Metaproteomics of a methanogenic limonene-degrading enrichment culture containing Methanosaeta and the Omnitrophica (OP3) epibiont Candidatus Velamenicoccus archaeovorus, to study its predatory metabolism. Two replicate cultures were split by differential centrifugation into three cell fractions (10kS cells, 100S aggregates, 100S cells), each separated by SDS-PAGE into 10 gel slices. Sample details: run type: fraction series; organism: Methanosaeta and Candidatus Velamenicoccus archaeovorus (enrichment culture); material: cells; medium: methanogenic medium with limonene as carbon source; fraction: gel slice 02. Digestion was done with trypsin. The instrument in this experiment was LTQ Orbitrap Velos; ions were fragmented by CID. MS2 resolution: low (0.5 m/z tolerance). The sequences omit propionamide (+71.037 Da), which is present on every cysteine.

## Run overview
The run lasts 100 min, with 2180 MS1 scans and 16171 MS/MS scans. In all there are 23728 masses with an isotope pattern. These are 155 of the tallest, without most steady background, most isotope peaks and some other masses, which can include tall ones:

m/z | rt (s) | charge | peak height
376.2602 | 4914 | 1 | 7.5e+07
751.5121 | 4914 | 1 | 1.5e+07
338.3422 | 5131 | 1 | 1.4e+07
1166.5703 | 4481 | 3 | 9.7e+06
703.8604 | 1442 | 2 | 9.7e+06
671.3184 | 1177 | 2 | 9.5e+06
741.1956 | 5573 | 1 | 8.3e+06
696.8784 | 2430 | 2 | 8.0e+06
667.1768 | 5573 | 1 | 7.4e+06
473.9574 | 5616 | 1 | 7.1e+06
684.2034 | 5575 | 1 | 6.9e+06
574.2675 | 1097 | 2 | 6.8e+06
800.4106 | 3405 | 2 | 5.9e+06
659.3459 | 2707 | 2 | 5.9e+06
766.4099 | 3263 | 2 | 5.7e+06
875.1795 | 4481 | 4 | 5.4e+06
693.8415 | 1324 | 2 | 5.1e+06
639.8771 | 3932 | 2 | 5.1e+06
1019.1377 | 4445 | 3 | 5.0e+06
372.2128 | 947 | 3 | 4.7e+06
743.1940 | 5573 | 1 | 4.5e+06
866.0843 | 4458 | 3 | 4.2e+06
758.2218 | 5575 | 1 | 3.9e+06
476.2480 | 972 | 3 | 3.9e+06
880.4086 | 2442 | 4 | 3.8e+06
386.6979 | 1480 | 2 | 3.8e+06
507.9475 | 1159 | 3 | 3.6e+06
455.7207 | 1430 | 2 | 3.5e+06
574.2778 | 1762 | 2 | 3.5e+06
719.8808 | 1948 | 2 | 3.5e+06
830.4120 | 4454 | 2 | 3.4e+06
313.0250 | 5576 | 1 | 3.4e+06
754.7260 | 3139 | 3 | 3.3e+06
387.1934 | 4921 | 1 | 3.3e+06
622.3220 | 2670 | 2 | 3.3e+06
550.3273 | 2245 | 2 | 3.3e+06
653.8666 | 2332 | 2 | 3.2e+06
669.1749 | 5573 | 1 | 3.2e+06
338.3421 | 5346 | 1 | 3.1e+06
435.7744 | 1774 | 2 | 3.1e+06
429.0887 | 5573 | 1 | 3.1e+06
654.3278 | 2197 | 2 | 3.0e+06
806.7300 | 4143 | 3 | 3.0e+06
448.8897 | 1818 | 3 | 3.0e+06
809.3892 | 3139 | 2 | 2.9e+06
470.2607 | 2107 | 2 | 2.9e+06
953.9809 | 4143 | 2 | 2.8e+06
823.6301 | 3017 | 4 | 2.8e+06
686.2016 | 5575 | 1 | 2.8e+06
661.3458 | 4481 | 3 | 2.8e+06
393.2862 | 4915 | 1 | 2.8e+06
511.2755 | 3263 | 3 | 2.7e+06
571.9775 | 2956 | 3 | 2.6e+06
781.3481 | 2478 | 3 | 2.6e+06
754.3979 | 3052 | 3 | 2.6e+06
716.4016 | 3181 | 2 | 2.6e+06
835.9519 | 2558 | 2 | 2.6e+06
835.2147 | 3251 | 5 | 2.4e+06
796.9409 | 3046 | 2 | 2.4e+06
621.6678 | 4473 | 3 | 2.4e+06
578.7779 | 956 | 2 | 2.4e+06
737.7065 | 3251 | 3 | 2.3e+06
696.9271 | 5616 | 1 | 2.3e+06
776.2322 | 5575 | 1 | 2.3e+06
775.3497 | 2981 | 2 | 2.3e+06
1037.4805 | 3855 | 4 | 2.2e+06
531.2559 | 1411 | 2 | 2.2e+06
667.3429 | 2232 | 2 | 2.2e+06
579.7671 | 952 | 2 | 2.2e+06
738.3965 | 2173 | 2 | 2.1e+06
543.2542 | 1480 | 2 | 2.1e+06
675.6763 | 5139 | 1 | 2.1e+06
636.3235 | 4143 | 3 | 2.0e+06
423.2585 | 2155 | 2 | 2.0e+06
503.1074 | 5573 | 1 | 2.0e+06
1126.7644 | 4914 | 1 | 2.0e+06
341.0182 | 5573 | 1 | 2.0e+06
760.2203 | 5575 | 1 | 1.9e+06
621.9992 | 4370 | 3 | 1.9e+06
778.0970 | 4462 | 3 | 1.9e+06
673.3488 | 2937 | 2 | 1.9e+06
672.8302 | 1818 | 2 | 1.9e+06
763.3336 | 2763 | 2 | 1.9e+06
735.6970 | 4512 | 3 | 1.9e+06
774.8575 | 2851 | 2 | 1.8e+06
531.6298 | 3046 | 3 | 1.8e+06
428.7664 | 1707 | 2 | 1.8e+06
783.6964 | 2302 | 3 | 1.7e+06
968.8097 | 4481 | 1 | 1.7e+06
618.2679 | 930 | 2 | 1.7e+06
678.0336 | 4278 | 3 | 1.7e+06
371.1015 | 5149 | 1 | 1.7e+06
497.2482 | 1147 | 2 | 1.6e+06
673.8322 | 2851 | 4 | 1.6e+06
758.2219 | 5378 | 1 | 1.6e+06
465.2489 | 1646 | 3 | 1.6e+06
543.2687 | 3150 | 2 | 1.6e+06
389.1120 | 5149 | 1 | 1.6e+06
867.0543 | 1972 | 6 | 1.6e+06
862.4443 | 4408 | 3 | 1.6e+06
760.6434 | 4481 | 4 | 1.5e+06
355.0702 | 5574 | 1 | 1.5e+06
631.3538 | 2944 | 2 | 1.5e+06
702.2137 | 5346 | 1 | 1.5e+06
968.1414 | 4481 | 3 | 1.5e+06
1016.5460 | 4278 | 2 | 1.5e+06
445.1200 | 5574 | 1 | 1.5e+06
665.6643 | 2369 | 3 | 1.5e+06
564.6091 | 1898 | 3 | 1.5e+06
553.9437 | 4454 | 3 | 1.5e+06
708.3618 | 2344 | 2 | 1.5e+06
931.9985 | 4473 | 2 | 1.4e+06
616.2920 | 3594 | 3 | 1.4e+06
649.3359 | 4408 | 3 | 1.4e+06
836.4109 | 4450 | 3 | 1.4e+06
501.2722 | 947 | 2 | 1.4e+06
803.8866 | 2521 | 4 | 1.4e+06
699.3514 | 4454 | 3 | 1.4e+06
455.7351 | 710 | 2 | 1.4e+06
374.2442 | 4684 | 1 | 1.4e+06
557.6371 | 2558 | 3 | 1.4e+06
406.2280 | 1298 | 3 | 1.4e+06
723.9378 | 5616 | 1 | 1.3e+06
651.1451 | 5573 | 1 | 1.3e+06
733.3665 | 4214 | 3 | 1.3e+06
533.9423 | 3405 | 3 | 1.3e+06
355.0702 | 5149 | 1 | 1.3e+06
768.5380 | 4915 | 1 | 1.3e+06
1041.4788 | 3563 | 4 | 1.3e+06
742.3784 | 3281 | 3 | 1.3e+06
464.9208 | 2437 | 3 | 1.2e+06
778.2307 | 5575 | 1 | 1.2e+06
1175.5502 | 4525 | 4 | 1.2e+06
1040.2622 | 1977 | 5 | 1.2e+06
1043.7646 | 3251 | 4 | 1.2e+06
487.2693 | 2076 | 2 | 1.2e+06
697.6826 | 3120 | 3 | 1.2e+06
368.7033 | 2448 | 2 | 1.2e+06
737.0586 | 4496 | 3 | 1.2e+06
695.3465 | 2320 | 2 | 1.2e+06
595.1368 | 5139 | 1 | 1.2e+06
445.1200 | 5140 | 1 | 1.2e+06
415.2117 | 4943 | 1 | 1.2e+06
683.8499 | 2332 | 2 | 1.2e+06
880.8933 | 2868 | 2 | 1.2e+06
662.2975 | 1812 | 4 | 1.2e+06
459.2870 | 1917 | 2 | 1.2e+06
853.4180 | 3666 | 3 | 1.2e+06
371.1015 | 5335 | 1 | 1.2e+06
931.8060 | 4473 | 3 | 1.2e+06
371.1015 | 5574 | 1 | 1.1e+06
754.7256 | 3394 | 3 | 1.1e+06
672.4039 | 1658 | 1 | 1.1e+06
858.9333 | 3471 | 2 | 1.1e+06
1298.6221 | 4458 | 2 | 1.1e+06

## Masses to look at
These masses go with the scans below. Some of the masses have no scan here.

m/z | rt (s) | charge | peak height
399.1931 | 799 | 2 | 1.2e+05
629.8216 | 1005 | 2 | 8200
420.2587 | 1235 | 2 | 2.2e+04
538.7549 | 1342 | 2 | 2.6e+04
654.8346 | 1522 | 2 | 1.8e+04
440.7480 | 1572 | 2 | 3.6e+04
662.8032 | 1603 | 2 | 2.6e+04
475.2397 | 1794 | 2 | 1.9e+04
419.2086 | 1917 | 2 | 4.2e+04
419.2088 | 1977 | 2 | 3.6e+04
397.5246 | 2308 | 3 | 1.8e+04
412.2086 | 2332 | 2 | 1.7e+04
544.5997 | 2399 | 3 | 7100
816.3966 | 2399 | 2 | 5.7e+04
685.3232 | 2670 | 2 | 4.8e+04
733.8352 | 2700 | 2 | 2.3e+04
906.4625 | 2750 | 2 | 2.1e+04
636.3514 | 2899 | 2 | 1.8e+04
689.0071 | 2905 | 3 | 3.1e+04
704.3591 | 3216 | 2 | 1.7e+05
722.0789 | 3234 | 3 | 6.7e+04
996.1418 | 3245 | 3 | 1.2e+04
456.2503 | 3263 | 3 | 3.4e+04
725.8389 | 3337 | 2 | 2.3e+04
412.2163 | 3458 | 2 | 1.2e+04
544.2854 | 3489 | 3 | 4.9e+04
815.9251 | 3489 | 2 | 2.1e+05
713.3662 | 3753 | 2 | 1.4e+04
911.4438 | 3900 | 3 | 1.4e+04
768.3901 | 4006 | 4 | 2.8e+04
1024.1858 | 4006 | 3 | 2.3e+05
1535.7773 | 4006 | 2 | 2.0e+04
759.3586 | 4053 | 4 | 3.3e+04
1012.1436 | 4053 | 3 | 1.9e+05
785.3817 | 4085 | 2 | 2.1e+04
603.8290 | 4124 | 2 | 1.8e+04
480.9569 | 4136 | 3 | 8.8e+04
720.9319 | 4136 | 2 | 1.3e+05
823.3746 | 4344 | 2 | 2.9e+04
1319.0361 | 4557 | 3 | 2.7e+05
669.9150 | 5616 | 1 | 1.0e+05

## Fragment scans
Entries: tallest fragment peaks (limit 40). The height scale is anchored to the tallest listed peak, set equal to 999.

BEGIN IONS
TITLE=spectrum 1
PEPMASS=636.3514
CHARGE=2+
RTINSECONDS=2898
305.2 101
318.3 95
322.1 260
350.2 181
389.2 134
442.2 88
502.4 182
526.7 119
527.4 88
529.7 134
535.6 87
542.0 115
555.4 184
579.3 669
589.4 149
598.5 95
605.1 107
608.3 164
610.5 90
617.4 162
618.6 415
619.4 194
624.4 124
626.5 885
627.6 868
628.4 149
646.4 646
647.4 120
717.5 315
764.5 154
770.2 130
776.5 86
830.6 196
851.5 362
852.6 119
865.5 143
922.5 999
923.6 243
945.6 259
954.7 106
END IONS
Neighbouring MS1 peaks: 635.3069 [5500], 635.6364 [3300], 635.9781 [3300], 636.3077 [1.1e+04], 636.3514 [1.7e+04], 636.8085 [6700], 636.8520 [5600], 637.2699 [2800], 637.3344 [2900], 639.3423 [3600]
Candidate peptides:
1. GGVIDLAGTVAGNK: near certain, 99%
Ions assigned:
| m/z | ion |
|---|---|
| 318.3 | y3 |
| 389.2 | y4 |
| 442.2 | b5 |
| 527.4 | a6 |
| 555.4 | b6 |
| 579.3 | y12++ |
| 589.4 | y6 |
| 608.3 | b7-H2O or y13++ |
| 626.5 | b7 |
| 646.4 | y7 |
| 647.4 | y7 M+1 |
| 717.5 | y8 |
| 830.6 | y9 |
| 945.6 | y10 |
| 954.7 | b11 |

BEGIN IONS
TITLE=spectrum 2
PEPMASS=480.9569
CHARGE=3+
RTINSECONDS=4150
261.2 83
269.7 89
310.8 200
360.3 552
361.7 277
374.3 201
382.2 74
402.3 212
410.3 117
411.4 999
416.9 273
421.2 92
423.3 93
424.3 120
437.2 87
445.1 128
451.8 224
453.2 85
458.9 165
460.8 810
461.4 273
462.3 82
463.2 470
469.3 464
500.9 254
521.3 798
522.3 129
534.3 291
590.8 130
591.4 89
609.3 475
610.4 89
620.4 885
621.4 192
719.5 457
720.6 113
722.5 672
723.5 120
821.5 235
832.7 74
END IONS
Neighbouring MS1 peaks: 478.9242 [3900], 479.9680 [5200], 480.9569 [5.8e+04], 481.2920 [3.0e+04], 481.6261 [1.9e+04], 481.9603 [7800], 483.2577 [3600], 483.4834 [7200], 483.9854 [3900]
Candidate peptides:
1. QVNVPAIVVFLNK: near certain, 99%
Ions assigned:
| m/z | ion |
|---|---|
| 261.2 | y2 |
| 310.8 | y5++ |
| 360.3 | y6++ |
| 361.7 | b7++ |
| 374.3 | y3 |
| 402.3 | b8-H2O++ |
| 411.4 | b8++ |
| 416.9 | y7++ |
| 423.3 | b4-H2O |
| 424.3 | b4-NH3 |
| 460.8 | b9++ |
| 500.9 | y9++ |
| 521.3 | y4 |
| 522.3 | y4 M+1 |
| 534.3 | b10++ |
| 590.8 | b11++ |
| 609.3 | b6 |
| 610.4 | b6 M+1 |
| 620.4 | y5 |
| 621.4 | y5 M+1 |
| 719.5 | y6 |
| 720.6 | y6 M+1 |
| 722.5 | b7 |
| 723.5 | b7 M+1 |
| 821.5 | b8 |
| 832.7 | y7 |

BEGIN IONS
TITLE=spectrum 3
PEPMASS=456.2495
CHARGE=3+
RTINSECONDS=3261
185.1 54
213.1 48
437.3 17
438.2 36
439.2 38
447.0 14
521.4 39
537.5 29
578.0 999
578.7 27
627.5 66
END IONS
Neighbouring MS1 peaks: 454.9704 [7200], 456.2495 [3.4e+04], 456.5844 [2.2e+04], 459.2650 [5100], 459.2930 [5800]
Candidate peptides:
1. LVLEFADKFER: very likely, 90%
Ions assigned:
| m/z | ion |
|---|---|
| 185.1 | a2 |
| 213.1 | b2 |
| 521.4 | y8++ |
| 578.0 | y9++ |
| 627.5 | y10++ |

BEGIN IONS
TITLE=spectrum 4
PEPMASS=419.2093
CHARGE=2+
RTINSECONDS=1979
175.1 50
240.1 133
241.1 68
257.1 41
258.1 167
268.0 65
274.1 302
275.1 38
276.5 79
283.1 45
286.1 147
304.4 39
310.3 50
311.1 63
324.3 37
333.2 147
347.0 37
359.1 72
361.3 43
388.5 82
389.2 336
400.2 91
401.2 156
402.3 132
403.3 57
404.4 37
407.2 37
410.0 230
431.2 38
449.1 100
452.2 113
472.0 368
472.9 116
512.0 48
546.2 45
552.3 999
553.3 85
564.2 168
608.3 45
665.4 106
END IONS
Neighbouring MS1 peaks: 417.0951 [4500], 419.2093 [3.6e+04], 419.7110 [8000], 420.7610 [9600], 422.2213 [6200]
Candidate peptides:
1. DGLYDVR: near certain, 99%
Ions assigned:
| m/z | ion |
|---|---|
| 175.1 | y1 |
| 257.1 | y2-NH3 |
| 258.1 | a3 |
| 274.1 | y2 |
| 286.1 | b3 |
| 333.2 | y5++ |
| 389.2 | y3 |
| 431.2 | b4-H2O |
| 449.1 | b4 |
| 546.2 | b5-H2O |
| 552.3 | y4 |
| 553.3 | y4 M+1 |
| 564.2 | b5 |
| 665.4 | y5 |

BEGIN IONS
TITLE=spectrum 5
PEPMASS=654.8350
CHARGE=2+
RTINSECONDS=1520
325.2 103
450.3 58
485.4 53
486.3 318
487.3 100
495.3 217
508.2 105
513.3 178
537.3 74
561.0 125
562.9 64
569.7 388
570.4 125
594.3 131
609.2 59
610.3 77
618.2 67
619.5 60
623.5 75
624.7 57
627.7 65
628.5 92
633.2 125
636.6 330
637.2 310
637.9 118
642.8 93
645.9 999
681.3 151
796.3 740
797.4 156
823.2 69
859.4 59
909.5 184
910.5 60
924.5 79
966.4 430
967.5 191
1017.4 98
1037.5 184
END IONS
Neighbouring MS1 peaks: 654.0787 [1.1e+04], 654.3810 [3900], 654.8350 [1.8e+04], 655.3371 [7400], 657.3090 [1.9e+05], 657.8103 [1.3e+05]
Candidate peptides:
1. GLTAGIDSGSTTTK: near certain, 99%
Ions assigned:
| m/z | ion |
|---|---|
| 325.2 | b4-H2O |
| 450.3 | y4 |
| 485.4 | a6 |
| 495.3 | b6-H2O |
| 513.3 | b6 |
| 537.3 | y5 |
| 561.0 | y12-H2O++ |
| 569.7 | y12++ |
| 594.3 | y6 |
| 610.3 | b7-H2O |
| 628.5 | b7 |
| 645.9 | p-H2O++ |
| 681.3 | y7 |
| 796.3 | y8 |
| 797.4 | y8 M+1 |
| 859.4 | b10 |
| 909.5 | y9 |
| 910.5 | y9 M+1 |
| 966.4 | y10 |
| 967.5 | y10 M+1 |
| 1037.5 | y11 |

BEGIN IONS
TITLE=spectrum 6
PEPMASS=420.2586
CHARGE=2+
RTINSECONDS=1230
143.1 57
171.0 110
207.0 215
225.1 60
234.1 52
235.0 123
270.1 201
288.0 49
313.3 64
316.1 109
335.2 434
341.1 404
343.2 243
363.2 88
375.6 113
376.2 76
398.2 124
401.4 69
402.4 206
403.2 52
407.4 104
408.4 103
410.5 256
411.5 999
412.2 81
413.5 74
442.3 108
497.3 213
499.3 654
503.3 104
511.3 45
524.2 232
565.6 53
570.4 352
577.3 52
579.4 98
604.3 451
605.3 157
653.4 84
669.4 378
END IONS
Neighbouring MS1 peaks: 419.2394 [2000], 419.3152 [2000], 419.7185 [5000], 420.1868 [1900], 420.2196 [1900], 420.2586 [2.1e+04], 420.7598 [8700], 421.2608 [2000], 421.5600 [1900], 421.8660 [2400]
Candidate peptides:
1. AVVAGVPAR: near certain, 99%
Ions assigned:
| m/z | ion |
|---|---|
| 143.1 | a2 |
| 171.0 | b2 |
| 270.1 | b3 |
| 313.3 | a4 |
| 335.2 | y7++ |
| 341.1 | b4 |
| 343.2 | y3 |
| 398.2 | b5 |
| 411.5 | p-H2O++ |
| 442.3 | y4 |
| 497.3 | b6 |
| 499.3 | y5 |
| 570.4 | y6 |
| 669.4 | y7 |

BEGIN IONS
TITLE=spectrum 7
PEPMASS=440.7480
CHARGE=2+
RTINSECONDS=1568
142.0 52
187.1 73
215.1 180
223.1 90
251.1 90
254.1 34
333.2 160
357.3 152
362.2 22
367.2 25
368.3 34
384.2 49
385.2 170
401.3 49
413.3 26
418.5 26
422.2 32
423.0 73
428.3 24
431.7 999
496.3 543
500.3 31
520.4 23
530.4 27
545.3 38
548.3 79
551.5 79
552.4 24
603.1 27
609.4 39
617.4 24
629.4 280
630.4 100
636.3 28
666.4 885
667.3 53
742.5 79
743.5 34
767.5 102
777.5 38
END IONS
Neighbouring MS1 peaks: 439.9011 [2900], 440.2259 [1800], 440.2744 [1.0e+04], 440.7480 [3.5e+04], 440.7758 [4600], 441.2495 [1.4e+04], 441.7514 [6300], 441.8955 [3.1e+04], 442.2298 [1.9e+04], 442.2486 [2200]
Candidate peptides:
1. LTGIYGTR: near certain, 99%
Ions assigned:
| m/z | ion |
|---|---|
| 187.1 | a2 |
| 215.1 | b2 |
| 254.1 | b3-H2O |
| 333.2 | y3 |
| 357.3 | a4 |
| 367.2 | b4-H2O |
| 384.2 | y7++ |
| 385.2 | b4 |
| 431.7 | p-H2O++ |
| 496.3 | y4 |
| 520.4 | a5 |
| 530.4 | b5-H2O |
| 548.3 | b5 |
| 609.4 | y5 |
| 666.4 | y6 |
| 667.3 | y6 M+1 |
| 767.5 | y7 |

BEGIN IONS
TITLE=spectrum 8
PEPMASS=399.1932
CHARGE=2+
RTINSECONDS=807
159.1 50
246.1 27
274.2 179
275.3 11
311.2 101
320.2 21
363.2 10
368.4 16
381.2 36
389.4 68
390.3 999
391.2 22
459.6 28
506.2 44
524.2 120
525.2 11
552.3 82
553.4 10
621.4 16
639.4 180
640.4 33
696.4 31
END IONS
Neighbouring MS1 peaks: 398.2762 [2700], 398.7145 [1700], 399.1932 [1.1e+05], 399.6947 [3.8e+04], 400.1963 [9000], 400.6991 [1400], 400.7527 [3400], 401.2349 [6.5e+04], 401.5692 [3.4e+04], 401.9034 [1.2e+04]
Candidate peptides:
1. TGSYDVR: near certain, 99%
Ions assigned:
| m/z | ion |
|---|---|
| 159.1 | b2 |
| 246.1 | b3 |
| 274.2 | y2 |
| 311.2 | y5-H2O++ |
| 320.2 | y5++ |
| 381.2 | a4 |
| 389.4 | y3 |
| 390.3 | p-H2O++ |
| 506.2 | b5-H2O |
| 524.2 | b5 |
| 525.2 | b5 M+1 |
| 552.3 | y4 |
| 553.4 | y4 M+1 |
| 621.4 | y5-H2O |
| 639.4 | y5 |
| 640.4 | y5 M+1 |
| 696.4 | y6 |

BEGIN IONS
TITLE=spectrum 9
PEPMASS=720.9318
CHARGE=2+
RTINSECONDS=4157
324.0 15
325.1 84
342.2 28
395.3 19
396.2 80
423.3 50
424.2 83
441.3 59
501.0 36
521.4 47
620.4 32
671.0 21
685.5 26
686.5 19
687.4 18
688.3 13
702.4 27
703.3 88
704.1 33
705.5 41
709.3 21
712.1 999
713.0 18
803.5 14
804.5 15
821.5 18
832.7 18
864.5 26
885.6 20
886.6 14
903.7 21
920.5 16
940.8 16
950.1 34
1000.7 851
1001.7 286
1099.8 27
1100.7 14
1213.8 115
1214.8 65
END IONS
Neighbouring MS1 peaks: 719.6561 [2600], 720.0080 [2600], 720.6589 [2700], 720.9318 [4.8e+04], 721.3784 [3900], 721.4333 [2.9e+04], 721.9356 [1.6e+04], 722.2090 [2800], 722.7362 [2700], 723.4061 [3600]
Same neutral mass as scan 2, at another charge and at about the same time. The peaks in common include scan 2's b8, y5 and y9++.
Candidate peptides:
1. QVNVPAIVVFLNK: near certain, 99%
Ions assigned:
| m/z | ion |
|---|---|
| 325.1 | b3-NH3 |
| 342.2 | b3 |
| 423.3 | b4-H2O |
| 424.2 | b4-NH3 |
| 441.3 | b4 |
| 501.0 | y9++ |
| 620.4 | y5 |
| 702.4 | y6-NH3 |
| 705.5 | b7-NH3 |
| 712.1 | p-H2O++ |
| 803.5 | b8-H2O |
| 804.5 | b8-NH3 |
| 821.5 | b8 |
| 1000.7 | y9 |
| 1001.7 | y9 M+1 |
| 1099.8 | y10 |
| 1100.7 | y10 M+1 |
| 1213.8 | y11 |
| 1214.8 | y11 M+1 |

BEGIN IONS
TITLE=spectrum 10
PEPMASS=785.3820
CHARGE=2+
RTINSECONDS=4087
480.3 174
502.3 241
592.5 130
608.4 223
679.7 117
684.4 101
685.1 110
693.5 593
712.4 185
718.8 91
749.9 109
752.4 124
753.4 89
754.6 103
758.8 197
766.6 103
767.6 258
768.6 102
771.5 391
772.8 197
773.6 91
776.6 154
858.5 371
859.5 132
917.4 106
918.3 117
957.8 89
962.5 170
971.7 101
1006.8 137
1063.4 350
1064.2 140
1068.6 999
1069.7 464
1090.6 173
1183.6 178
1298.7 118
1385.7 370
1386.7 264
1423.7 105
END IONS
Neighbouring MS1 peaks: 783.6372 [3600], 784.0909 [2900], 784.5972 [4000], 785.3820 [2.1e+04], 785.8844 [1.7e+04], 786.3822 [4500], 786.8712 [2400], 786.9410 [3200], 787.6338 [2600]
Candidate peptides:
1. AISDDPLSYQWFK: near certain, 99%
Ions assigned:
| m/z | ion |
|---|---|
| 480.3 | y3 |
| 502.3 | b5 |
| 592.5 | y9++ |
| 608.4 | y4 |
| 684.4 | y11-H2O++ or a7 |
| 693.5 | y11++ |
| 712.4 | b7 |
| 749.9 | y12++ |
| 771.5 | y5 |
| 776.6 | p-H2O++ |
| 858.5 | y6 |
| 859.5 | y6 M+1 |
| 962.5 | b9 |
| 1068.6 | y8 |
| 1069.7 | y8 M+1 |
| 1090.6 | b10 |
| 1183.6 | y9 |
| 1298.7 | y10 |
| 1385.7 | y11 |
| 1386.7 | y11 M+1 |
| 1423.7 | b12 |

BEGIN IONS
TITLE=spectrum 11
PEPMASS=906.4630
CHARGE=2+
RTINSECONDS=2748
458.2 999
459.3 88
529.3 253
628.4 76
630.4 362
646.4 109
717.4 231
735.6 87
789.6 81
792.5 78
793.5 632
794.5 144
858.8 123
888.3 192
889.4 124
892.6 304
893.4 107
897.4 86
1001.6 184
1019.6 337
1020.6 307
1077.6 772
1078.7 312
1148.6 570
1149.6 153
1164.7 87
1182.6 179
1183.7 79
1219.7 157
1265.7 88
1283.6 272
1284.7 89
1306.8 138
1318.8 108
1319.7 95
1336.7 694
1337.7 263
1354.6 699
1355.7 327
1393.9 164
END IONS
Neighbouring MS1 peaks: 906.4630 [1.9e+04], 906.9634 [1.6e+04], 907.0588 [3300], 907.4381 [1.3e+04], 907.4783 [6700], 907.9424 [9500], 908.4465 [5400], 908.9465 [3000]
Candidate peptides:
1. SFLASSAAGQVYTAPVDK: near certain, 99%
Ions assigned:
| m/z | ion |
|---|---|
| 458.2 | y4 |
| 459.3 | y4 M+1 |
| 529.3 | y5 |
| 630.4 | y6 |
| 646.4 | b7-H2O |
| 717.4 | b8-H2O |
| 735.6 | b8 |
| 789.6 | y16++ |
| 792.5 | b9 |
| 793.5 | y7 |
| 794.5 | y7 M+1 |
| 892.6 | y8 |
| 893.4 | y8 M+1 |
| 897.4 | p-H2O++ |
| 1001.6 | b11-H2O |
| 1019.6 | b11 |
| 1077.6 | y10 |
| 1078.7 | y10 M+1 |
| 1148.6 | y11 |
| 1149.6 | y11 M+1 |
| 1182.6 | b12 |
| 1183.7 | b12 M+1 |
| 1219.7 | y12 |
| 1265.7 | b13-H2O |
| 1283.6 | b13 |
| 1284.7 | b13 M+1 |
| 1306.8 | y13 |
| 1336.7 | b14-H2O |
| 1337.7 | b14-H2O M+1 |
| 1354.6 | b14 |
| 1355.7 | b14 M+1 |
| 1393.9 | y14 |

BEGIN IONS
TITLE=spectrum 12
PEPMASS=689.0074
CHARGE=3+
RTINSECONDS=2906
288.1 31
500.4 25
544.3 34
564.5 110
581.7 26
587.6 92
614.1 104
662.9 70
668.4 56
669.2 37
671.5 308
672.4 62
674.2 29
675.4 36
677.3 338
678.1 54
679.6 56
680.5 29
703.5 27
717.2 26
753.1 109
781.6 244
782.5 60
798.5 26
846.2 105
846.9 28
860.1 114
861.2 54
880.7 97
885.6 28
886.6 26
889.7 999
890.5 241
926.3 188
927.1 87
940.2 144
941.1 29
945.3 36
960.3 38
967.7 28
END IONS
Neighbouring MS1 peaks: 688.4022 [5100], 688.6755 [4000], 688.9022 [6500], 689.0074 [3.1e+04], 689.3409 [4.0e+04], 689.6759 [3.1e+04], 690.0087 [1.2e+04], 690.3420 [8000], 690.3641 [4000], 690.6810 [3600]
Candidate peptides:
1. WTSEGYDVGAVRDNINIR: near certain, 99%
Ions assigned:
| m/z | ion |
|---|---|
| 500.4 | y8++ |
| 564.5 | y10++ or y15+++ |
| 614.1 | y11++ |
| 671.5 | y12++ |
| 753.1 | y13++ |
| 781.6 | y14++ |
| 846.2 | y15++ |
| 880.7 | b16-H2O++ or y16-H2O++ |
| 889.7 | y16++ or b16++ |
| 940.2 | y17++ |

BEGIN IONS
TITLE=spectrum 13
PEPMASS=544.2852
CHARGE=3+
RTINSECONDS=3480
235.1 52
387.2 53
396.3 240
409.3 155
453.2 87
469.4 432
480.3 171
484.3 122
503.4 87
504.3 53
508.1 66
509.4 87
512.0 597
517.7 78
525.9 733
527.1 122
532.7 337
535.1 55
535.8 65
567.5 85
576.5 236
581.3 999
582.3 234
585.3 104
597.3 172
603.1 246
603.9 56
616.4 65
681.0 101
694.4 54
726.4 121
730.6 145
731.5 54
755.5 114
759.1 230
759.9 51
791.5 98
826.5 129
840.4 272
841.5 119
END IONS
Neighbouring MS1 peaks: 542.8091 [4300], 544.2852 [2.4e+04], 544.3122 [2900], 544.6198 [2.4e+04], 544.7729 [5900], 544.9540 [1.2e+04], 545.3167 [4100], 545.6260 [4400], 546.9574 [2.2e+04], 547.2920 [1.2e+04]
Candidate peptides:
1. PSGEIIENPITASFR: near certain, 99%
Ions assigned:
| m/z | ion |
|---|---|
| 387.2 | y7-H2O++ |
| 396.3 | y7++ |
| 409.3 | y3 |
| 453.2 | y8++ |
| 469.4 | b9++ |
| 480.3 | y4 |
| 484.3 | b5 |
| 525.9 | b10++ |
| 567.5 | b11-H2O++ |
| 576.5 | b11++ |
| 581.3 | y5 |
| 582.3 | y5 M+1 |
| 597.3 | b6 |
| 603.1 | b12-H2O++ |
| 694.4 | y6 |
| 726.4 | b7 |
| 791.5 | y7 |
| 840.4 | b8 |
| 841.5 | b8 M+1 |

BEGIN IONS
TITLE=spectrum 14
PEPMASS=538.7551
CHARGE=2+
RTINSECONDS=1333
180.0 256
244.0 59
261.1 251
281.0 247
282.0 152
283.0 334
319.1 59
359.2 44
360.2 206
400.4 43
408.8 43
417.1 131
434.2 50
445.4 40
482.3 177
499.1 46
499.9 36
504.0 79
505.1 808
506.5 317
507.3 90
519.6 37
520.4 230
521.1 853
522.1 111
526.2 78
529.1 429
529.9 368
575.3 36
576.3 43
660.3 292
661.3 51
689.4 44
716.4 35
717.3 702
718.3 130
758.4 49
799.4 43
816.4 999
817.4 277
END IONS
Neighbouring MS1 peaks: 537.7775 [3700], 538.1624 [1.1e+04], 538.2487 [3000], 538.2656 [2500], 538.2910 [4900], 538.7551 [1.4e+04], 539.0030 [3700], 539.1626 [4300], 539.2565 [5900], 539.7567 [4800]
Candidate peptides:
1. IM(+15.99)VGPEDSGR: near certain, 99%
Ions assigned:
| m/z | ion |
|---|---|
| 261.1 | b2 |
| 319.1 | y3 |
| 359.2 | y7++ |
| 360.2 | b3 |
| 408.8 | y8++ |
| 417.1 | b4 or y4-NH3 |
| 434.2 | y4 |
| 482.3 | y9++ |
| 660.3 | y6 |
| 661.3 | y6 M+1 |
| 717.3 | y7 |
| 718.3 | y7 M+1 |
| 758.4 | b7 |
| 799.4 | y8-NH3 |
| 816.4 | y8 |
| 817.4 | y8 M+1 |

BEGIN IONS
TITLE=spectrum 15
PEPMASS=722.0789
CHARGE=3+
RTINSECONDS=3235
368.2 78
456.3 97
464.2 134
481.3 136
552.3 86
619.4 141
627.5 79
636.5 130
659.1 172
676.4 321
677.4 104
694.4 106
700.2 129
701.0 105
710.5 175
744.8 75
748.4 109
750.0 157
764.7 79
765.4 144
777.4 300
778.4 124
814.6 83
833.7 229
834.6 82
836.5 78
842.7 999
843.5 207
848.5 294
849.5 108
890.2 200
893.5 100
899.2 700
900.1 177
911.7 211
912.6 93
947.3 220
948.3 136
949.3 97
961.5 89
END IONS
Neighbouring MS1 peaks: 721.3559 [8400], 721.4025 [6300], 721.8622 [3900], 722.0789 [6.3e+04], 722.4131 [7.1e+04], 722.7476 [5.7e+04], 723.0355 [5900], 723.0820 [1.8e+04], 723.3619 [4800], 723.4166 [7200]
Candidate peptides:
1. GPNVLGQVKPNVLATGYLAPR: near certain, 99%
Ions assigned:
| m/z | ion |
|---|---|
| 368.2 | b4 |
| 456.3 | y4 |
| 464.2 | b5-NH3 |
| 481.3 | b5 |
| 619.4 | y5 |
| 627.5 | y12-H2O++ |
| 636.5 | y12++ |
| 659.1 | b13++ |
| 676.4 | y6 |
| 677.4 | y6 M+1 |
| 694.4 | b14++ |
| 744.8 | b15++ |
| 748.4 | b8-NH3 |
| 750.0 | y14++ |
| 764.7 | b16-H2O++ |
| 765.4 | b8 |
| 777.4 | y7 |
| 778.4 | y7 M+1 |
| 842.7 | y16++ |
| 848.5 | y8 |
| 849.5 | y8 M+1 |
| 893.5 | b9 |
| 899.2 | y17++ |
| 911.7 | b18++ |
| 947.3 | b19++ |
| 961.5 | y9 |

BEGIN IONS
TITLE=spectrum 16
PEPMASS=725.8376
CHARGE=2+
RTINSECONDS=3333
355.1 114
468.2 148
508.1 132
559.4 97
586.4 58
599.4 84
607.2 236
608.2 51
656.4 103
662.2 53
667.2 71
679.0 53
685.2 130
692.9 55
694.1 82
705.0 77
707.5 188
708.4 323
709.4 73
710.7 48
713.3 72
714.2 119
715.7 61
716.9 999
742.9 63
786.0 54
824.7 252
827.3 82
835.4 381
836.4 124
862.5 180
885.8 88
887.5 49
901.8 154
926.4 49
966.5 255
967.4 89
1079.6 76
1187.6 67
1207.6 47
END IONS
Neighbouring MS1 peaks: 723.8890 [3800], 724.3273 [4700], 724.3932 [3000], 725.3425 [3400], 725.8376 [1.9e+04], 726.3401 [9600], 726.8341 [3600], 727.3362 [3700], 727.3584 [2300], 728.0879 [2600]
Candidate peptides:
1. QDQLMDIVM(+15.99)DAR: near certain, 99%
Ions assigned:
| m/z | ion |
|---|---|
| 355.1 | b3-NH3 |
| 468.2 | b4-NH3 |
| 508.1 | y4 |
| 599.4 | b5-NH3 |
| 607.2 | y5 |
| 608.2 | y5 M+1 |
| 713.3 | b6-H2O |
| 714.2 | b6-NH3 |
| 716.9 | p-H2O++ |
| 827.3 | b7-NH3 |
| 835.4 | y7 |
| 836.4 | y7 M+1 |
| 926.4 | b8-NH3 |
| 966.5 | y8 |
| 967.4 | y8 M+1 |
| 1079.6 | y9 |
| 1187.6 | b10-H2O |
| 1207.6 | y10 |

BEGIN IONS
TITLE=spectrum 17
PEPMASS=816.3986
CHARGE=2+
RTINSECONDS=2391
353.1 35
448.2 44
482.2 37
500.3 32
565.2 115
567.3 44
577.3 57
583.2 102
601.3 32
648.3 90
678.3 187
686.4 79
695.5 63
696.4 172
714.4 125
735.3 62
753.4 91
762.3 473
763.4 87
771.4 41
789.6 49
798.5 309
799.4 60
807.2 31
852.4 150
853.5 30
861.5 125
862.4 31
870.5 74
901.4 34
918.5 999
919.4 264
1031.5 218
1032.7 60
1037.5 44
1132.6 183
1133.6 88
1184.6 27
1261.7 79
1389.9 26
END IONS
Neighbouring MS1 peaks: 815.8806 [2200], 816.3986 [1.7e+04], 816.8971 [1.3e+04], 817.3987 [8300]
Candidate peptides:
1. ELGAETIGVNAEDASR: near certain, 99%
Ions assigned:
| m/z | ion |
|---|---|
| 353.1 | b4-H2O |
| 448.2 | y4 |
| 482.2 | b5-H2O |
| 500.3 | b5 |
| 577.3 | y5 |
| 583.2 | b6-H2O |
| 601.3 | b6 |
| 648.3 | y6 |
| 686.4 | a7 |
| 695.5 | y14++ |
| 696.4 | b7-H2O |
| 714.4 | b7 |
| 753.4 | b8-H2O |
| 762.3 | y7 |
| 763.4 | y7 M+1 |
| 771.4 | b8 |
| 852.4 | b9-H2O |
| 853.5 | b9-H2O M+1 |
| 861.5 | y8 |
| 862.4 | y8 M+1 |
| 870.5 | b9 |
| 901.4 | y9-NH3 |
| 918.5 | y9 |
| 919.4 | y9 M+1 |
| 1031.5 | y10 |
| 1032.7 | y10 M+1 |
| 1037.5 | b11-H2O |
| 1132.6 | y11 |
| 1133.6 | y11 M+1 |
| 1184.6 | b12 |
| 1261.7 | y12 |

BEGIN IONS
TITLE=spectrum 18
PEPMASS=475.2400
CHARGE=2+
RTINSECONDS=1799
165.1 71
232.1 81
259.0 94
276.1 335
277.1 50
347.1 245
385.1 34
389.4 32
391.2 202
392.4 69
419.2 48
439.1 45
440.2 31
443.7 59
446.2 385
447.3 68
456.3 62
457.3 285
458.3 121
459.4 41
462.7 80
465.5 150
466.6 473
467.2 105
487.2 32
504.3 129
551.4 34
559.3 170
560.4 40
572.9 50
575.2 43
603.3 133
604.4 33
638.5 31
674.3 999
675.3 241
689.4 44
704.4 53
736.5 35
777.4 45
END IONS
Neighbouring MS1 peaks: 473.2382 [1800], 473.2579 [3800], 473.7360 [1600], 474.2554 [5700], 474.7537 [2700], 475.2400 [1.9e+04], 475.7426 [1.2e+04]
Candidate peptides:
1. FQDIVN(+0.98)GR: near certain, 98%
Ions assigned:
| m/z | ion |
|---|---|
| 232.1 | y2 |
| 259.0 | b2-NH3 |
| 276.1 | b2 |
| 347.1 | y3 |
| 391.2 | b3 |
| 446.2 | y4 |
| 447.3 | y4 M+1 |
| 466.6 | p-H2O++ |
| 467.2 | p-NH3++ |
| 487.2 | b4-NH3 |
| 504.3 | b4 |
| 559.3 | y5 |
| 560.4 | y5 M+1 |
| 603.3 | b5 |
| 604.4 | b5 M+1 |
| 674.3 | y6 |
| 675.3 | y6 M+1 |

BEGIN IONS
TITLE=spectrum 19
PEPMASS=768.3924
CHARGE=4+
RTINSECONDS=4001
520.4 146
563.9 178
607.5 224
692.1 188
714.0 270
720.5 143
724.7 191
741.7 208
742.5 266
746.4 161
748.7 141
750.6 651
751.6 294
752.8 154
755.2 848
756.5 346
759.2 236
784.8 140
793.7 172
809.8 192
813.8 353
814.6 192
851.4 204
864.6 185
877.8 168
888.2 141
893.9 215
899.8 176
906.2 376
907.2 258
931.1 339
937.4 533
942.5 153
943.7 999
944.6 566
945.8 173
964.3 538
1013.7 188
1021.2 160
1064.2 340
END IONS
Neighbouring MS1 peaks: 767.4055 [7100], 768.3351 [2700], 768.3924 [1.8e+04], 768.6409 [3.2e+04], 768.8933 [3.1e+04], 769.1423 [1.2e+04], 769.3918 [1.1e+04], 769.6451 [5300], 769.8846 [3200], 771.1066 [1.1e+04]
Candidate peptides:
1. SGTSALSGVAISIDGNTIGTTDSTGSISYIPK: very likely, 90%
Ions assigned:
| m/z | ion |
|---|---|
| 520.4 | y4 |
| 607.5 | y5 |
| 714.0 | y14++ |
| 720.5 | y6 |
| 813.8 | b18-H2O++ |
| 851.4 | b19++ |
| 864.6 | y8 |
| 877.8 | y17++ |
| 906.2 | y18++ |
| 943.7 | b21-H2O++ |
| 964.3 | y19++ |
| 1064.2 | y21++ |

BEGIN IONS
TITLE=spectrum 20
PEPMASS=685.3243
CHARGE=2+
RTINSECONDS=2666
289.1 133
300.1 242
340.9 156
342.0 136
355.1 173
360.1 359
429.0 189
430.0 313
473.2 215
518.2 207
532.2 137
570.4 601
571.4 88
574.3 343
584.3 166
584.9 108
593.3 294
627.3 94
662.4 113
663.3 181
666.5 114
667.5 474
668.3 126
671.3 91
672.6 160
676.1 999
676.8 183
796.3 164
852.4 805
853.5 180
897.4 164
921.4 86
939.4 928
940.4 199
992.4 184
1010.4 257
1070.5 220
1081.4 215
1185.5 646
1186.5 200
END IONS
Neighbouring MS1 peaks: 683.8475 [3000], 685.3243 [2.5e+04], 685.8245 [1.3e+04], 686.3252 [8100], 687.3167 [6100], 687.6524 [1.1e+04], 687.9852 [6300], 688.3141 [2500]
Candidate peptides:
1. AIDMSYDTLANR: near certain, 99%
Ions assigned:
| m/z | ion |
|---|---|
| 289.1 | y2 |
| 300.1 | b3 |
| 360.1 | y3 |
| 473.2 | y4 |
| 518.2 | b5 |
| 574.3 | y5 |
| 584.3 | y10-H2O++ |
| 593.3 | y10++ |
| 663.3 | b6-H2O |
| 671.3 | y6-H2O |
| 676.1 | p-H2O++ |
| 796.3 | b7 |
| 852.4 | y7 |
| 853.5 | y7 M+1 |
| 897.4 | b8 |
| 921.4 | y8-H2O |
| 939.4 | y8 |
| 940.4 | y8 M+1 |
| 992.4 | b9-H2O |
| 1010.4 | b9 |
| 1070.5 | y9 |
| 1081.4 | b10 |
| 1185.5 | y10 |
| 1186.5 | y10 M+1 |

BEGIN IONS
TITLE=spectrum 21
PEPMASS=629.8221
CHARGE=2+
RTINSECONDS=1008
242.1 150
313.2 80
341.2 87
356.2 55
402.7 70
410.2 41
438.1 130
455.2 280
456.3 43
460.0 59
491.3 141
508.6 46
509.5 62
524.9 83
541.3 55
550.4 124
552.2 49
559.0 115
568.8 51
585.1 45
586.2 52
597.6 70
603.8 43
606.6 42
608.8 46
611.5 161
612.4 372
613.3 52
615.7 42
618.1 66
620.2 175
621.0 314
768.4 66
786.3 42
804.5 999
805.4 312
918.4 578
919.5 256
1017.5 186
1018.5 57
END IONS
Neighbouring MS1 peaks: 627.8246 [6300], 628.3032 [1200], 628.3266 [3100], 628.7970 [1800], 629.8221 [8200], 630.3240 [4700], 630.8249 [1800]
Candidate peptides:
1. AAVVNPSETQSR: near certain, 99%
Ions assigned:
| m/z | ion |
|---|---|
| 242.1 | b3 |
| 313.2 | a4 |
| 341.2 | b4 |
| 402.7 | y7++ |
| 438.1 | b5-NH3 |
| 455.2 | b5 |
| 456.3 | b5 M+1 |
| 460.0 | y8++ |
| 491.3 | y4 |
| 509.5 | y9++ |
| 552.2 | b6 |
| 559.0 | y10++ |
| 620.2 | y5 |
| 621.0 | p-H2O++ |
| 768.4 | b8 |
| 786.3 | y7-H2O |
| 804.5 | y7 |
| 805.4 | y7 M+1 |
| 918.4 | y8 |
| 919.5 | y8 M+1 |
| 1017.5 | y9 |
| 1018.5 | y9 M+1 |

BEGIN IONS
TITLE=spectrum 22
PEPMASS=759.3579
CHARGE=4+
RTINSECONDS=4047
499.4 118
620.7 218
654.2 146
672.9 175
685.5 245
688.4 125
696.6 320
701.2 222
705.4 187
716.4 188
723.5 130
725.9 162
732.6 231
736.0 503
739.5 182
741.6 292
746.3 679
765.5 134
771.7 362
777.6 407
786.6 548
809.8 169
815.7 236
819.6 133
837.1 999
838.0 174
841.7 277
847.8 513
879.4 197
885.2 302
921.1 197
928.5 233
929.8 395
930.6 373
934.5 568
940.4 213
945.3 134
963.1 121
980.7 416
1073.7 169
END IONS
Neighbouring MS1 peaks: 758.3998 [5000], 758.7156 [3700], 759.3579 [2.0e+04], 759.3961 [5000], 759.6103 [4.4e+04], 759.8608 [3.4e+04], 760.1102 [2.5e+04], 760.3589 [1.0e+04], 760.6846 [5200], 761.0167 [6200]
Candidate peptides:
1. TDFINNPSWTWTTTEQDIGSHSIEVR: very likely, 90%
Ions assigned:
| m/z | ion |
|---|---|
| 499.4 | y9++ or y4-NH3 |
| 620.7 | y16+++ or y11++ |
| 654.2 | y17+++ |
| 685.5 | y12++ |
| 688.4 | b6-NH3 |
| 705.4 | b6 |
| 736.0 | y13++ |
| 777.6 | y20+++ or y14-H2O++ |
| 786.6 | y14++ |
| 815.7 | y21+++ |
| 837.1 | y15++ |
| 929.8 | y16++ |
| 940.4 | y24+++ |
| 980.7 | y17++ |
| 1073.7 | y18++ |

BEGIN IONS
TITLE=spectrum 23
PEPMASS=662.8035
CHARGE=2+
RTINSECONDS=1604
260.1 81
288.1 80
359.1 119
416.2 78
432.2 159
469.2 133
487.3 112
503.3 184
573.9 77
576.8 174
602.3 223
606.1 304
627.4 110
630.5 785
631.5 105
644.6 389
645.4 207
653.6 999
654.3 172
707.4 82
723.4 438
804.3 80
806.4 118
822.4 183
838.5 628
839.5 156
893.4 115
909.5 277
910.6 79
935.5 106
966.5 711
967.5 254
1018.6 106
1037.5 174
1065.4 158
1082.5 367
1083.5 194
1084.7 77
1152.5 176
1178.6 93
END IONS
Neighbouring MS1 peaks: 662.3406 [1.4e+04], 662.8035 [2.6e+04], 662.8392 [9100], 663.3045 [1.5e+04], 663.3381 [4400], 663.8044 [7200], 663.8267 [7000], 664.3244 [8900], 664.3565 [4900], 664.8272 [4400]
Candidate peptides:
1. ATDAGADGYAGDIK: near certain, 99%
Ions assigned:
| m/z | ion |
|---|---|
| 260.1 | a3 |
| 288.1 | b3 |
| 359.1 | b4 |
| 416.2 | b5 |
| 432.2 | y4 |
| 469.2 | b6-H2O |
| 487.3 | b6 |
| 503.3 | y5 |
| 576.8 | y12++ |
| 602.3 | b7 |
| 627.4 | y13++ |
| 653.6 | p-H2O++ |
| 723.4 | y7 |
| 804.3 | b9-H2O |
| 822.4 | b9 |
| 838.5 | y8 |
| 839.5 | y8 M+1 |
| 893.4 | b10 |
| 909.5 | y9 |
| 910.6 | y9 M+1 |
| 966.5 | y10 |
| 967.5 | y10 M+1 |
| 1037.5 | y11 |
| 1065.4 | b12 |
| 1152.5 | y12 |
| 1178.6 | b13 |

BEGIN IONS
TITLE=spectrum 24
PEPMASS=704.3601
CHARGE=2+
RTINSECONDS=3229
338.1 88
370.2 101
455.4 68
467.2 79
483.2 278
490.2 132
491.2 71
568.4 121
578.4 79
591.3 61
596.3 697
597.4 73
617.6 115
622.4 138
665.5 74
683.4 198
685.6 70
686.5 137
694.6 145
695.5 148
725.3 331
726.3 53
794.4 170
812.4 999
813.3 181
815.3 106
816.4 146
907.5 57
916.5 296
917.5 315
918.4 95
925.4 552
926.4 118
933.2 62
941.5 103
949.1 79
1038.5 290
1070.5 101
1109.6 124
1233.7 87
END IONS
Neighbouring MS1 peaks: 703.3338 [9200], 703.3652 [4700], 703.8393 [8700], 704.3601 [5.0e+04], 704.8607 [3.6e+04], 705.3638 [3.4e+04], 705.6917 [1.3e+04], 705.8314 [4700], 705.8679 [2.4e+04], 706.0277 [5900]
Candidate peptides:
1. GGALALLSEEEYR: near certain, 99%
Ions assigned:
| m/z | ion |
|---|---|
| 338.1 | y2 |
| 370.2 | b5 |
| 455.4 | a6 |
| 467.2 | y3 |
| 483.2 | b6 |
| 568.4 | a7 |
| 596.3 | b7 or y4 |
| 665.5 | b8-H2O |
| 683.4 | b8 |
| 695.5 | p-H2O++ |
| 725.3 | y5 |
| 726.3 | y5 M+1 |
| 794.4 | y6-H2O or b9-H2O |
| 812.4 | y6 |
| 813.3 | y6 M+1 |
| 907.5 | y7-H2O |
| 925.4 | y7 |
| 926.4 | y7 M+1 |
| 941.5 | b10 |
| 1038.5 | y8 |
| 1070.5 | b11 |
| 1109.6 | y9 |
| 1233.7 | b12 |

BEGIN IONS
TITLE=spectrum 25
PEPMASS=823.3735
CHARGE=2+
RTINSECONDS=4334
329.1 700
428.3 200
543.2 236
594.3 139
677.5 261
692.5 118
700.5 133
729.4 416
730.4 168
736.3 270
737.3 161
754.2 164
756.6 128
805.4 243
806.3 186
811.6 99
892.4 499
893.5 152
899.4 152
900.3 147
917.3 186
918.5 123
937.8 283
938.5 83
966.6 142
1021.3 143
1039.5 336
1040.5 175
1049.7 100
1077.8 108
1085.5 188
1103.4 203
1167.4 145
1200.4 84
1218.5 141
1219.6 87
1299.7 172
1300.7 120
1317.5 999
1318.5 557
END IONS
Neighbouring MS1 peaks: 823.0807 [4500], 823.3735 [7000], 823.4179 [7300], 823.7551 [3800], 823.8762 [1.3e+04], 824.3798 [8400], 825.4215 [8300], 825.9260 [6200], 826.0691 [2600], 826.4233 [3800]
Candidate peptides:
1. EYWQFYWDVPGR: near certain, 99%
Ions assigned:
| m/z | ion |
|---|---|
| 329.1 | y3 |
| 428.3 | y4 |
| 543.2 | y5 |
| 677.5 | y10++ |
| 729.4 | y6 |
| 730.4 | y6 M+1 |
| 736.3 | b5-H2O |
| 754.2 | b5 |
| 892.4 | y7 |
| 893.5 | y7 M+1 |
| 899.4 | b6-H2O |
| 917.3 | b6 |
| 918.5 | b6 M+1 |
| 1039.5 | y8 |
| 1040.5 | y8 M+1 |
| 1103.4 | b7 |
| 1167.4 | y9 |
| 1200.4 | b8-H2O |
| 1218.5 | b8 |
| 1219.6 | b8 M+1 |
| 1317.5 | b9 |
| 1318.5 | b9 M+1 |

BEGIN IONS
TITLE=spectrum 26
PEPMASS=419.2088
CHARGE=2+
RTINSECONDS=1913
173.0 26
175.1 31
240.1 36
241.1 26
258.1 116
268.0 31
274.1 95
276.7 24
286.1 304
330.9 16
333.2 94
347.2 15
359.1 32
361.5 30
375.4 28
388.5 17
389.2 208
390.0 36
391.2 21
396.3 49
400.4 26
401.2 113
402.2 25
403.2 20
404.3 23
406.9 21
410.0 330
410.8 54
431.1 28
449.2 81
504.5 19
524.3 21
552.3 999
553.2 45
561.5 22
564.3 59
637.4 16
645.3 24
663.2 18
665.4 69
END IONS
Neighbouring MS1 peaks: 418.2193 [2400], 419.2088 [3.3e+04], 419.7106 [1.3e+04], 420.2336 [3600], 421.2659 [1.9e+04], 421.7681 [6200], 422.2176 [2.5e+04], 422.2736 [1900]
The same precursor as scan 4. Shared peaks include scan 4's b4, b5, y1, y2, y3, y4, y5 and y5++.
Candidate peptides:
1. DGLYDVR: near certain, 99%
Ions assigned:
| m/z | ion |
|---|---|
| 173.0 | b2 |
| 175.1 | y1 |
| 258.1 | a3 |
| 268.0 | b3-H2O |
| 274.1 | y2 |
| 276.7 | y4++ |
| 286.1 | b3 |
| 333.2 | y5++ |
| 389.2 | y3 |
| 410.0 | p-H2O++ |
| 431.1 | b4-H2O |
| 449.2 | b4 |
| 552.3 | y4 |
| 553.2 | y4 M+1 |
| 564.3 | b5 |
| 645.3 | b6-H2O |
| 663.2 | b6 |
| 665.4 | y5 |

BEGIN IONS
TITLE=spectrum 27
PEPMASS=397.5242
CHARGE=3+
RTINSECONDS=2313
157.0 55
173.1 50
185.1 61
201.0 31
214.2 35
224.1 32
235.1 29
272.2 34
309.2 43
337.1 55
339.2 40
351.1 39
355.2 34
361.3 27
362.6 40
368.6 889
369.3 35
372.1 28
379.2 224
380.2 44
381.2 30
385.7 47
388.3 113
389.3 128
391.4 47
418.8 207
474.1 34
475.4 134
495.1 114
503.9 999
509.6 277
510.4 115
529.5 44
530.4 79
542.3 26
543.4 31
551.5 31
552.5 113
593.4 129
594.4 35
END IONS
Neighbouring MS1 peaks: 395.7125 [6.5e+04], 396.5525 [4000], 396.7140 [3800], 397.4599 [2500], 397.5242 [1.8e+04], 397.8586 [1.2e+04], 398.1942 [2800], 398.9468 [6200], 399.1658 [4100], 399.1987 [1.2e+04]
Candidate peptides:
1. SPGIFFDHDR: near certain, 99%
Ions assigned:
| m/z | ion |
|---|---|
| 185.1 | b2 |
| 224.1 | b3-H2O |
| 355.2 | b4 |
| 368.6 | y9+++ |
| 418.8 | y6++ |
| 475.4 | y7++ |
| 503.9 | y8++ |
| 542.3 | y4 |
| 552.5 | y9++ |

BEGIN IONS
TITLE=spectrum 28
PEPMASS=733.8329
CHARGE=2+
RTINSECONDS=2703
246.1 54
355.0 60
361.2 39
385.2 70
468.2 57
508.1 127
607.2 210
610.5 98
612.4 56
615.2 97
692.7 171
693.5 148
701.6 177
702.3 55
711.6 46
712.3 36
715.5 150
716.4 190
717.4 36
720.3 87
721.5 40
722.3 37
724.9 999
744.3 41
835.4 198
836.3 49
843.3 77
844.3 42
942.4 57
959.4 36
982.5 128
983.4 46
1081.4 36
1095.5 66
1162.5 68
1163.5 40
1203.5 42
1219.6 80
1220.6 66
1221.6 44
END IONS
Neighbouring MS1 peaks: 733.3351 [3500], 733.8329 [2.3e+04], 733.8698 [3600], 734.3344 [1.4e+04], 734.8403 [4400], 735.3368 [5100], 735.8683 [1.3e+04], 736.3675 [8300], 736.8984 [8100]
Compared with scan 16, the neutral mass is about 15.99 Da heavier. Recurring here: scan 16's y4, y5 and y7. Moved by the same mass: that scan's y8 to 982.5, y9 to 1095.5.
Candidate peptides:
1. QDQLM(+15.99)DIVM(+15.99)DAR: near certain, 99%
Ions assigned:
| m/z | ion |
|---|---|
| 246.1 | y2 |
| 355.0 | b3-NH3 |
| 361.2 | y3 |
| 468.2 | b4-NH3 |
| 508.1 | y4 |
| 607.2 | y5 |
| 612.4 | y10++ |
| 615.2 | b5-NH3 |
| 720.3 | y6 |
| 721.5 | y6 M+1 |
| 724.9 | p-H2O++ |
| 835.4 | y7 |
| 836.3 | y7 M+1 |
| 843.3 | b7-NH3 |
| 844.3 | b7-NH3 M+1 |
| 942.4 | b8-NH3 |
| 959.4 | b8 |
| 982.5 | y8 |
| 983.4 | y8 M+1 |
| 1095.5 | y9 |
| 1203.5 | b10-H2O |

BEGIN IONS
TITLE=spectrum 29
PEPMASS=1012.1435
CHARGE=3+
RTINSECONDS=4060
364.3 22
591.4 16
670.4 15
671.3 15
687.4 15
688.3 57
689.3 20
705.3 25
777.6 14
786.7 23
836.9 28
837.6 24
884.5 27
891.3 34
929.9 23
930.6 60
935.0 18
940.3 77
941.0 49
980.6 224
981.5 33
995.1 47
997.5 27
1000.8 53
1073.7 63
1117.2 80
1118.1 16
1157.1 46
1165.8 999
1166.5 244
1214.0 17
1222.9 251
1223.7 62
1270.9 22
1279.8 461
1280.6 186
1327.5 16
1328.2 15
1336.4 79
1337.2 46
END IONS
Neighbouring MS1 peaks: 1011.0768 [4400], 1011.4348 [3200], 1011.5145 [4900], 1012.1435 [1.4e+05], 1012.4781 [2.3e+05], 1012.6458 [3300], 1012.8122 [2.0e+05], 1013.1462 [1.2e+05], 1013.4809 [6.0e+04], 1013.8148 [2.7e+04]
The same neutral mass as scan 22, in a different charge state and at about the same time. Recurring here: scan 22's b6, y14++, y15++, y16++, y17++, y18++ and y24+++.
Candidate peptides:
1. TDFINNPSWTWTTTEQDIGSHSIEVR: very likely, 90%
Ions assigned:
| m/z | ion |
|---|---|
| 364.3 | b3 |
| 688.3 | b6-NH3 |
| 689.3 | b6-NH3 M+1 |
| 705.3 | b6 |
| 786.7 | y14++ |
| 836.9 | y15++ |
| 884.5 | y8 |
| 891.3 | y23+++ |
| 929.9 | y16++ |
| 940.3 | y24+++ |
| 980.6 | y17++ |
| 997.5 | y9 |
| 1073.7 | y18++ |
| 1117.2 | y19++ |
| 1165.8 | y20++ |
| 1222.9 | y21++ |
| 1279.8 | y22++ |
| 1336.4 | y23++ |

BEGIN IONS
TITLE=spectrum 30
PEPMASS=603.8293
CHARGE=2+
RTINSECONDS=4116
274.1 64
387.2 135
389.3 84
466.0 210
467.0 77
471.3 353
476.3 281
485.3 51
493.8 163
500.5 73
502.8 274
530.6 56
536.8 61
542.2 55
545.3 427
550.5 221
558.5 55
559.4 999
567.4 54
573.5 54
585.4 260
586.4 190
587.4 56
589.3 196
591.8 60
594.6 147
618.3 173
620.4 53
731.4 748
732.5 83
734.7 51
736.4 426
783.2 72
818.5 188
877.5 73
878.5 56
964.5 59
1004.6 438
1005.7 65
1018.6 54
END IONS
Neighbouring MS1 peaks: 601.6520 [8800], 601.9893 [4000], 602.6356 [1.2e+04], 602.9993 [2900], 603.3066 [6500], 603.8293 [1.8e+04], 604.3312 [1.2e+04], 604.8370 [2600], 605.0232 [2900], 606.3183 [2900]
Candidate peptides:
1. NKEVFLSWLA: near certain, 99%
Ions assigned:
| m/z | ion |
|---|---|
| 389.3 | y3 |
| 471.3 | b4 |
| 476.3 | y4 |
| 502.8 | b8++ |
| 550.5 | b9-H2O++ |
| 559.4 | b9++ |
| 589.3 | y5 |
| 618.3 | b5 |
| 731.4 | b6 |
| 732.5 | b6 M+1 |
| 736.4 | y6 |
| 818.5 | b7 |
| 964.5 | y8 |
| 1004.6 | b8 |
| 1005.7 | b8 M+1 |

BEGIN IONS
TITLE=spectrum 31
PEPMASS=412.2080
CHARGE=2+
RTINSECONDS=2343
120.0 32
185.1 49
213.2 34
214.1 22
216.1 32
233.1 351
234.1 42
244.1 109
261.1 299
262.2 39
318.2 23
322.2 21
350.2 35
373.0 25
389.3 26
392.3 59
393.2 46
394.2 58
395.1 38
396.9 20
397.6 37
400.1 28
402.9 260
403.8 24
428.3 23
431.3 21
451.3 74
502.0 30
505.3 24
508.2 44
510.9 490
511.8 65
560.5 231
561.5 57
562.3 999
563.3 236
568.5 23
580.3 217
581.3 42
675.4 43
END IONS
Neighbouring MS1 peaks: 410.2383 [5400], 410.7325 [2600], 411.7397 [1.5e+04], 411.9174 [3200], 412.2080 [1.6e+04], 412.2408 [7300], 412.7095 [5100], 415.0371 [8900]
Candidate peptides: no peptide assigned

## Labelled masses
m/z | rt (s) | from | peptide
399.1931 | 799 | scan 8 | TGSYDVR
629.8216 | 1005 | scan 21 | AAVVNPSETQSR
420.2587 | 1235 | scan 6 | AVVAGVPAR
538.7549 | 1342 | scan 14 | IM(+15.99)VGPEDSGR
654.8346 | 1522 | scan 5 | GLTAGIDSGSTTTK
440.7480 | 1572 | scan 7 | LTGIYGTR
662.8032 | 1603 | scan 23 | ATDAGADGYAGDIK
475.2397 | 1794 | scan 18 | FQDIVN(+0.98)GR
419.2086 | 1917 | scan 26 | DGLYDVR
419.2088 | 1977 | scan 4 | DGLYDVR
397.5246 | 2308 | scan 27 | SPGIFFDHDR
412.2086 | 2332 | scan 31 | unlabelled
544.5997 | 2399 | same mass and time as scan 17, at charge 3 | ELGAETIGVNAEDASR
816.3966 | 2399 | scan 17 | ELGAETIGVNAEDASR
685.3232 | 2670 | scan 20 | AIDMSYDTLANR
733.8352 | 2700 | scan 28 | QDQLM(+15.99)DIVM(+15.99)DAR
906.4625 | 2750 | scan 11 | SFLASSAAGQVYTAPVDK
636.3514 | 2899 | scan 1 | GGVIDLAGTVAGNK
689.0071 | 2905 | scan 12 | WTSEGYDVGAVRDNINIR
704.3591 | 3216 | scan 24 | GGALALLSEEEYR
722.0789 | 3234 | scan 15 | GPNVLGQVKPNVLATGYLAPR
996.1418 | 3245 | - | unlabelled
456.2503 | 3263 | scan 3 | LVLEFADKFER
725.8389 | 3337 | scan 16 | QDQLMDIVM(+15.99)DAR
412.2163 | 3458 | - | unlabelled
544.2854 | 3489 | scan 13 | PSGEIIENPITASFR
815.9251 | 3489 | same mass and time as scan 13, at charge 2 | PSGEIIENPITASFR
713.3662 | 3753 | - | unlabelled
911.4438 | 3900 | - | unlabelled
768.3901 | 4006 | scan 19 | SGTSALSGVAISIDGNTIGTTDSTGSISYIPK
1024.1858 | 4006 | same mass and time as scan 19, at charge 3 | SGTSALSGVAISIDGNTIGTTDSTGSISYIPK
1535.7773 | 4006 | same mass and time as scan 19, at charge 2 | SGTSALSGVAISIDGNTIGTTDSTGSISYIPK
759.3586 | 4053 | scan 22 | TDFINNPSWTWTTTEQDIGSHSIEVR
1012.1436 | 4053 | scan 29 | TDFINNPSWTWTTTEQDIGSHSIEVR
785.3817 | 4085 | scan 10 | AISDDPLSYQWFK
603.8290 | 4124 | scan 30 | NKEVFLSWLA
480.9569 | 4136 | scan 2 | QVNVPAIVVFLNK
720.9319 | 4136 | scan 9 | QVNVPAIVVFLNK
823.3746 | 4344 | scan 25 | EYWQFYWDVPGR
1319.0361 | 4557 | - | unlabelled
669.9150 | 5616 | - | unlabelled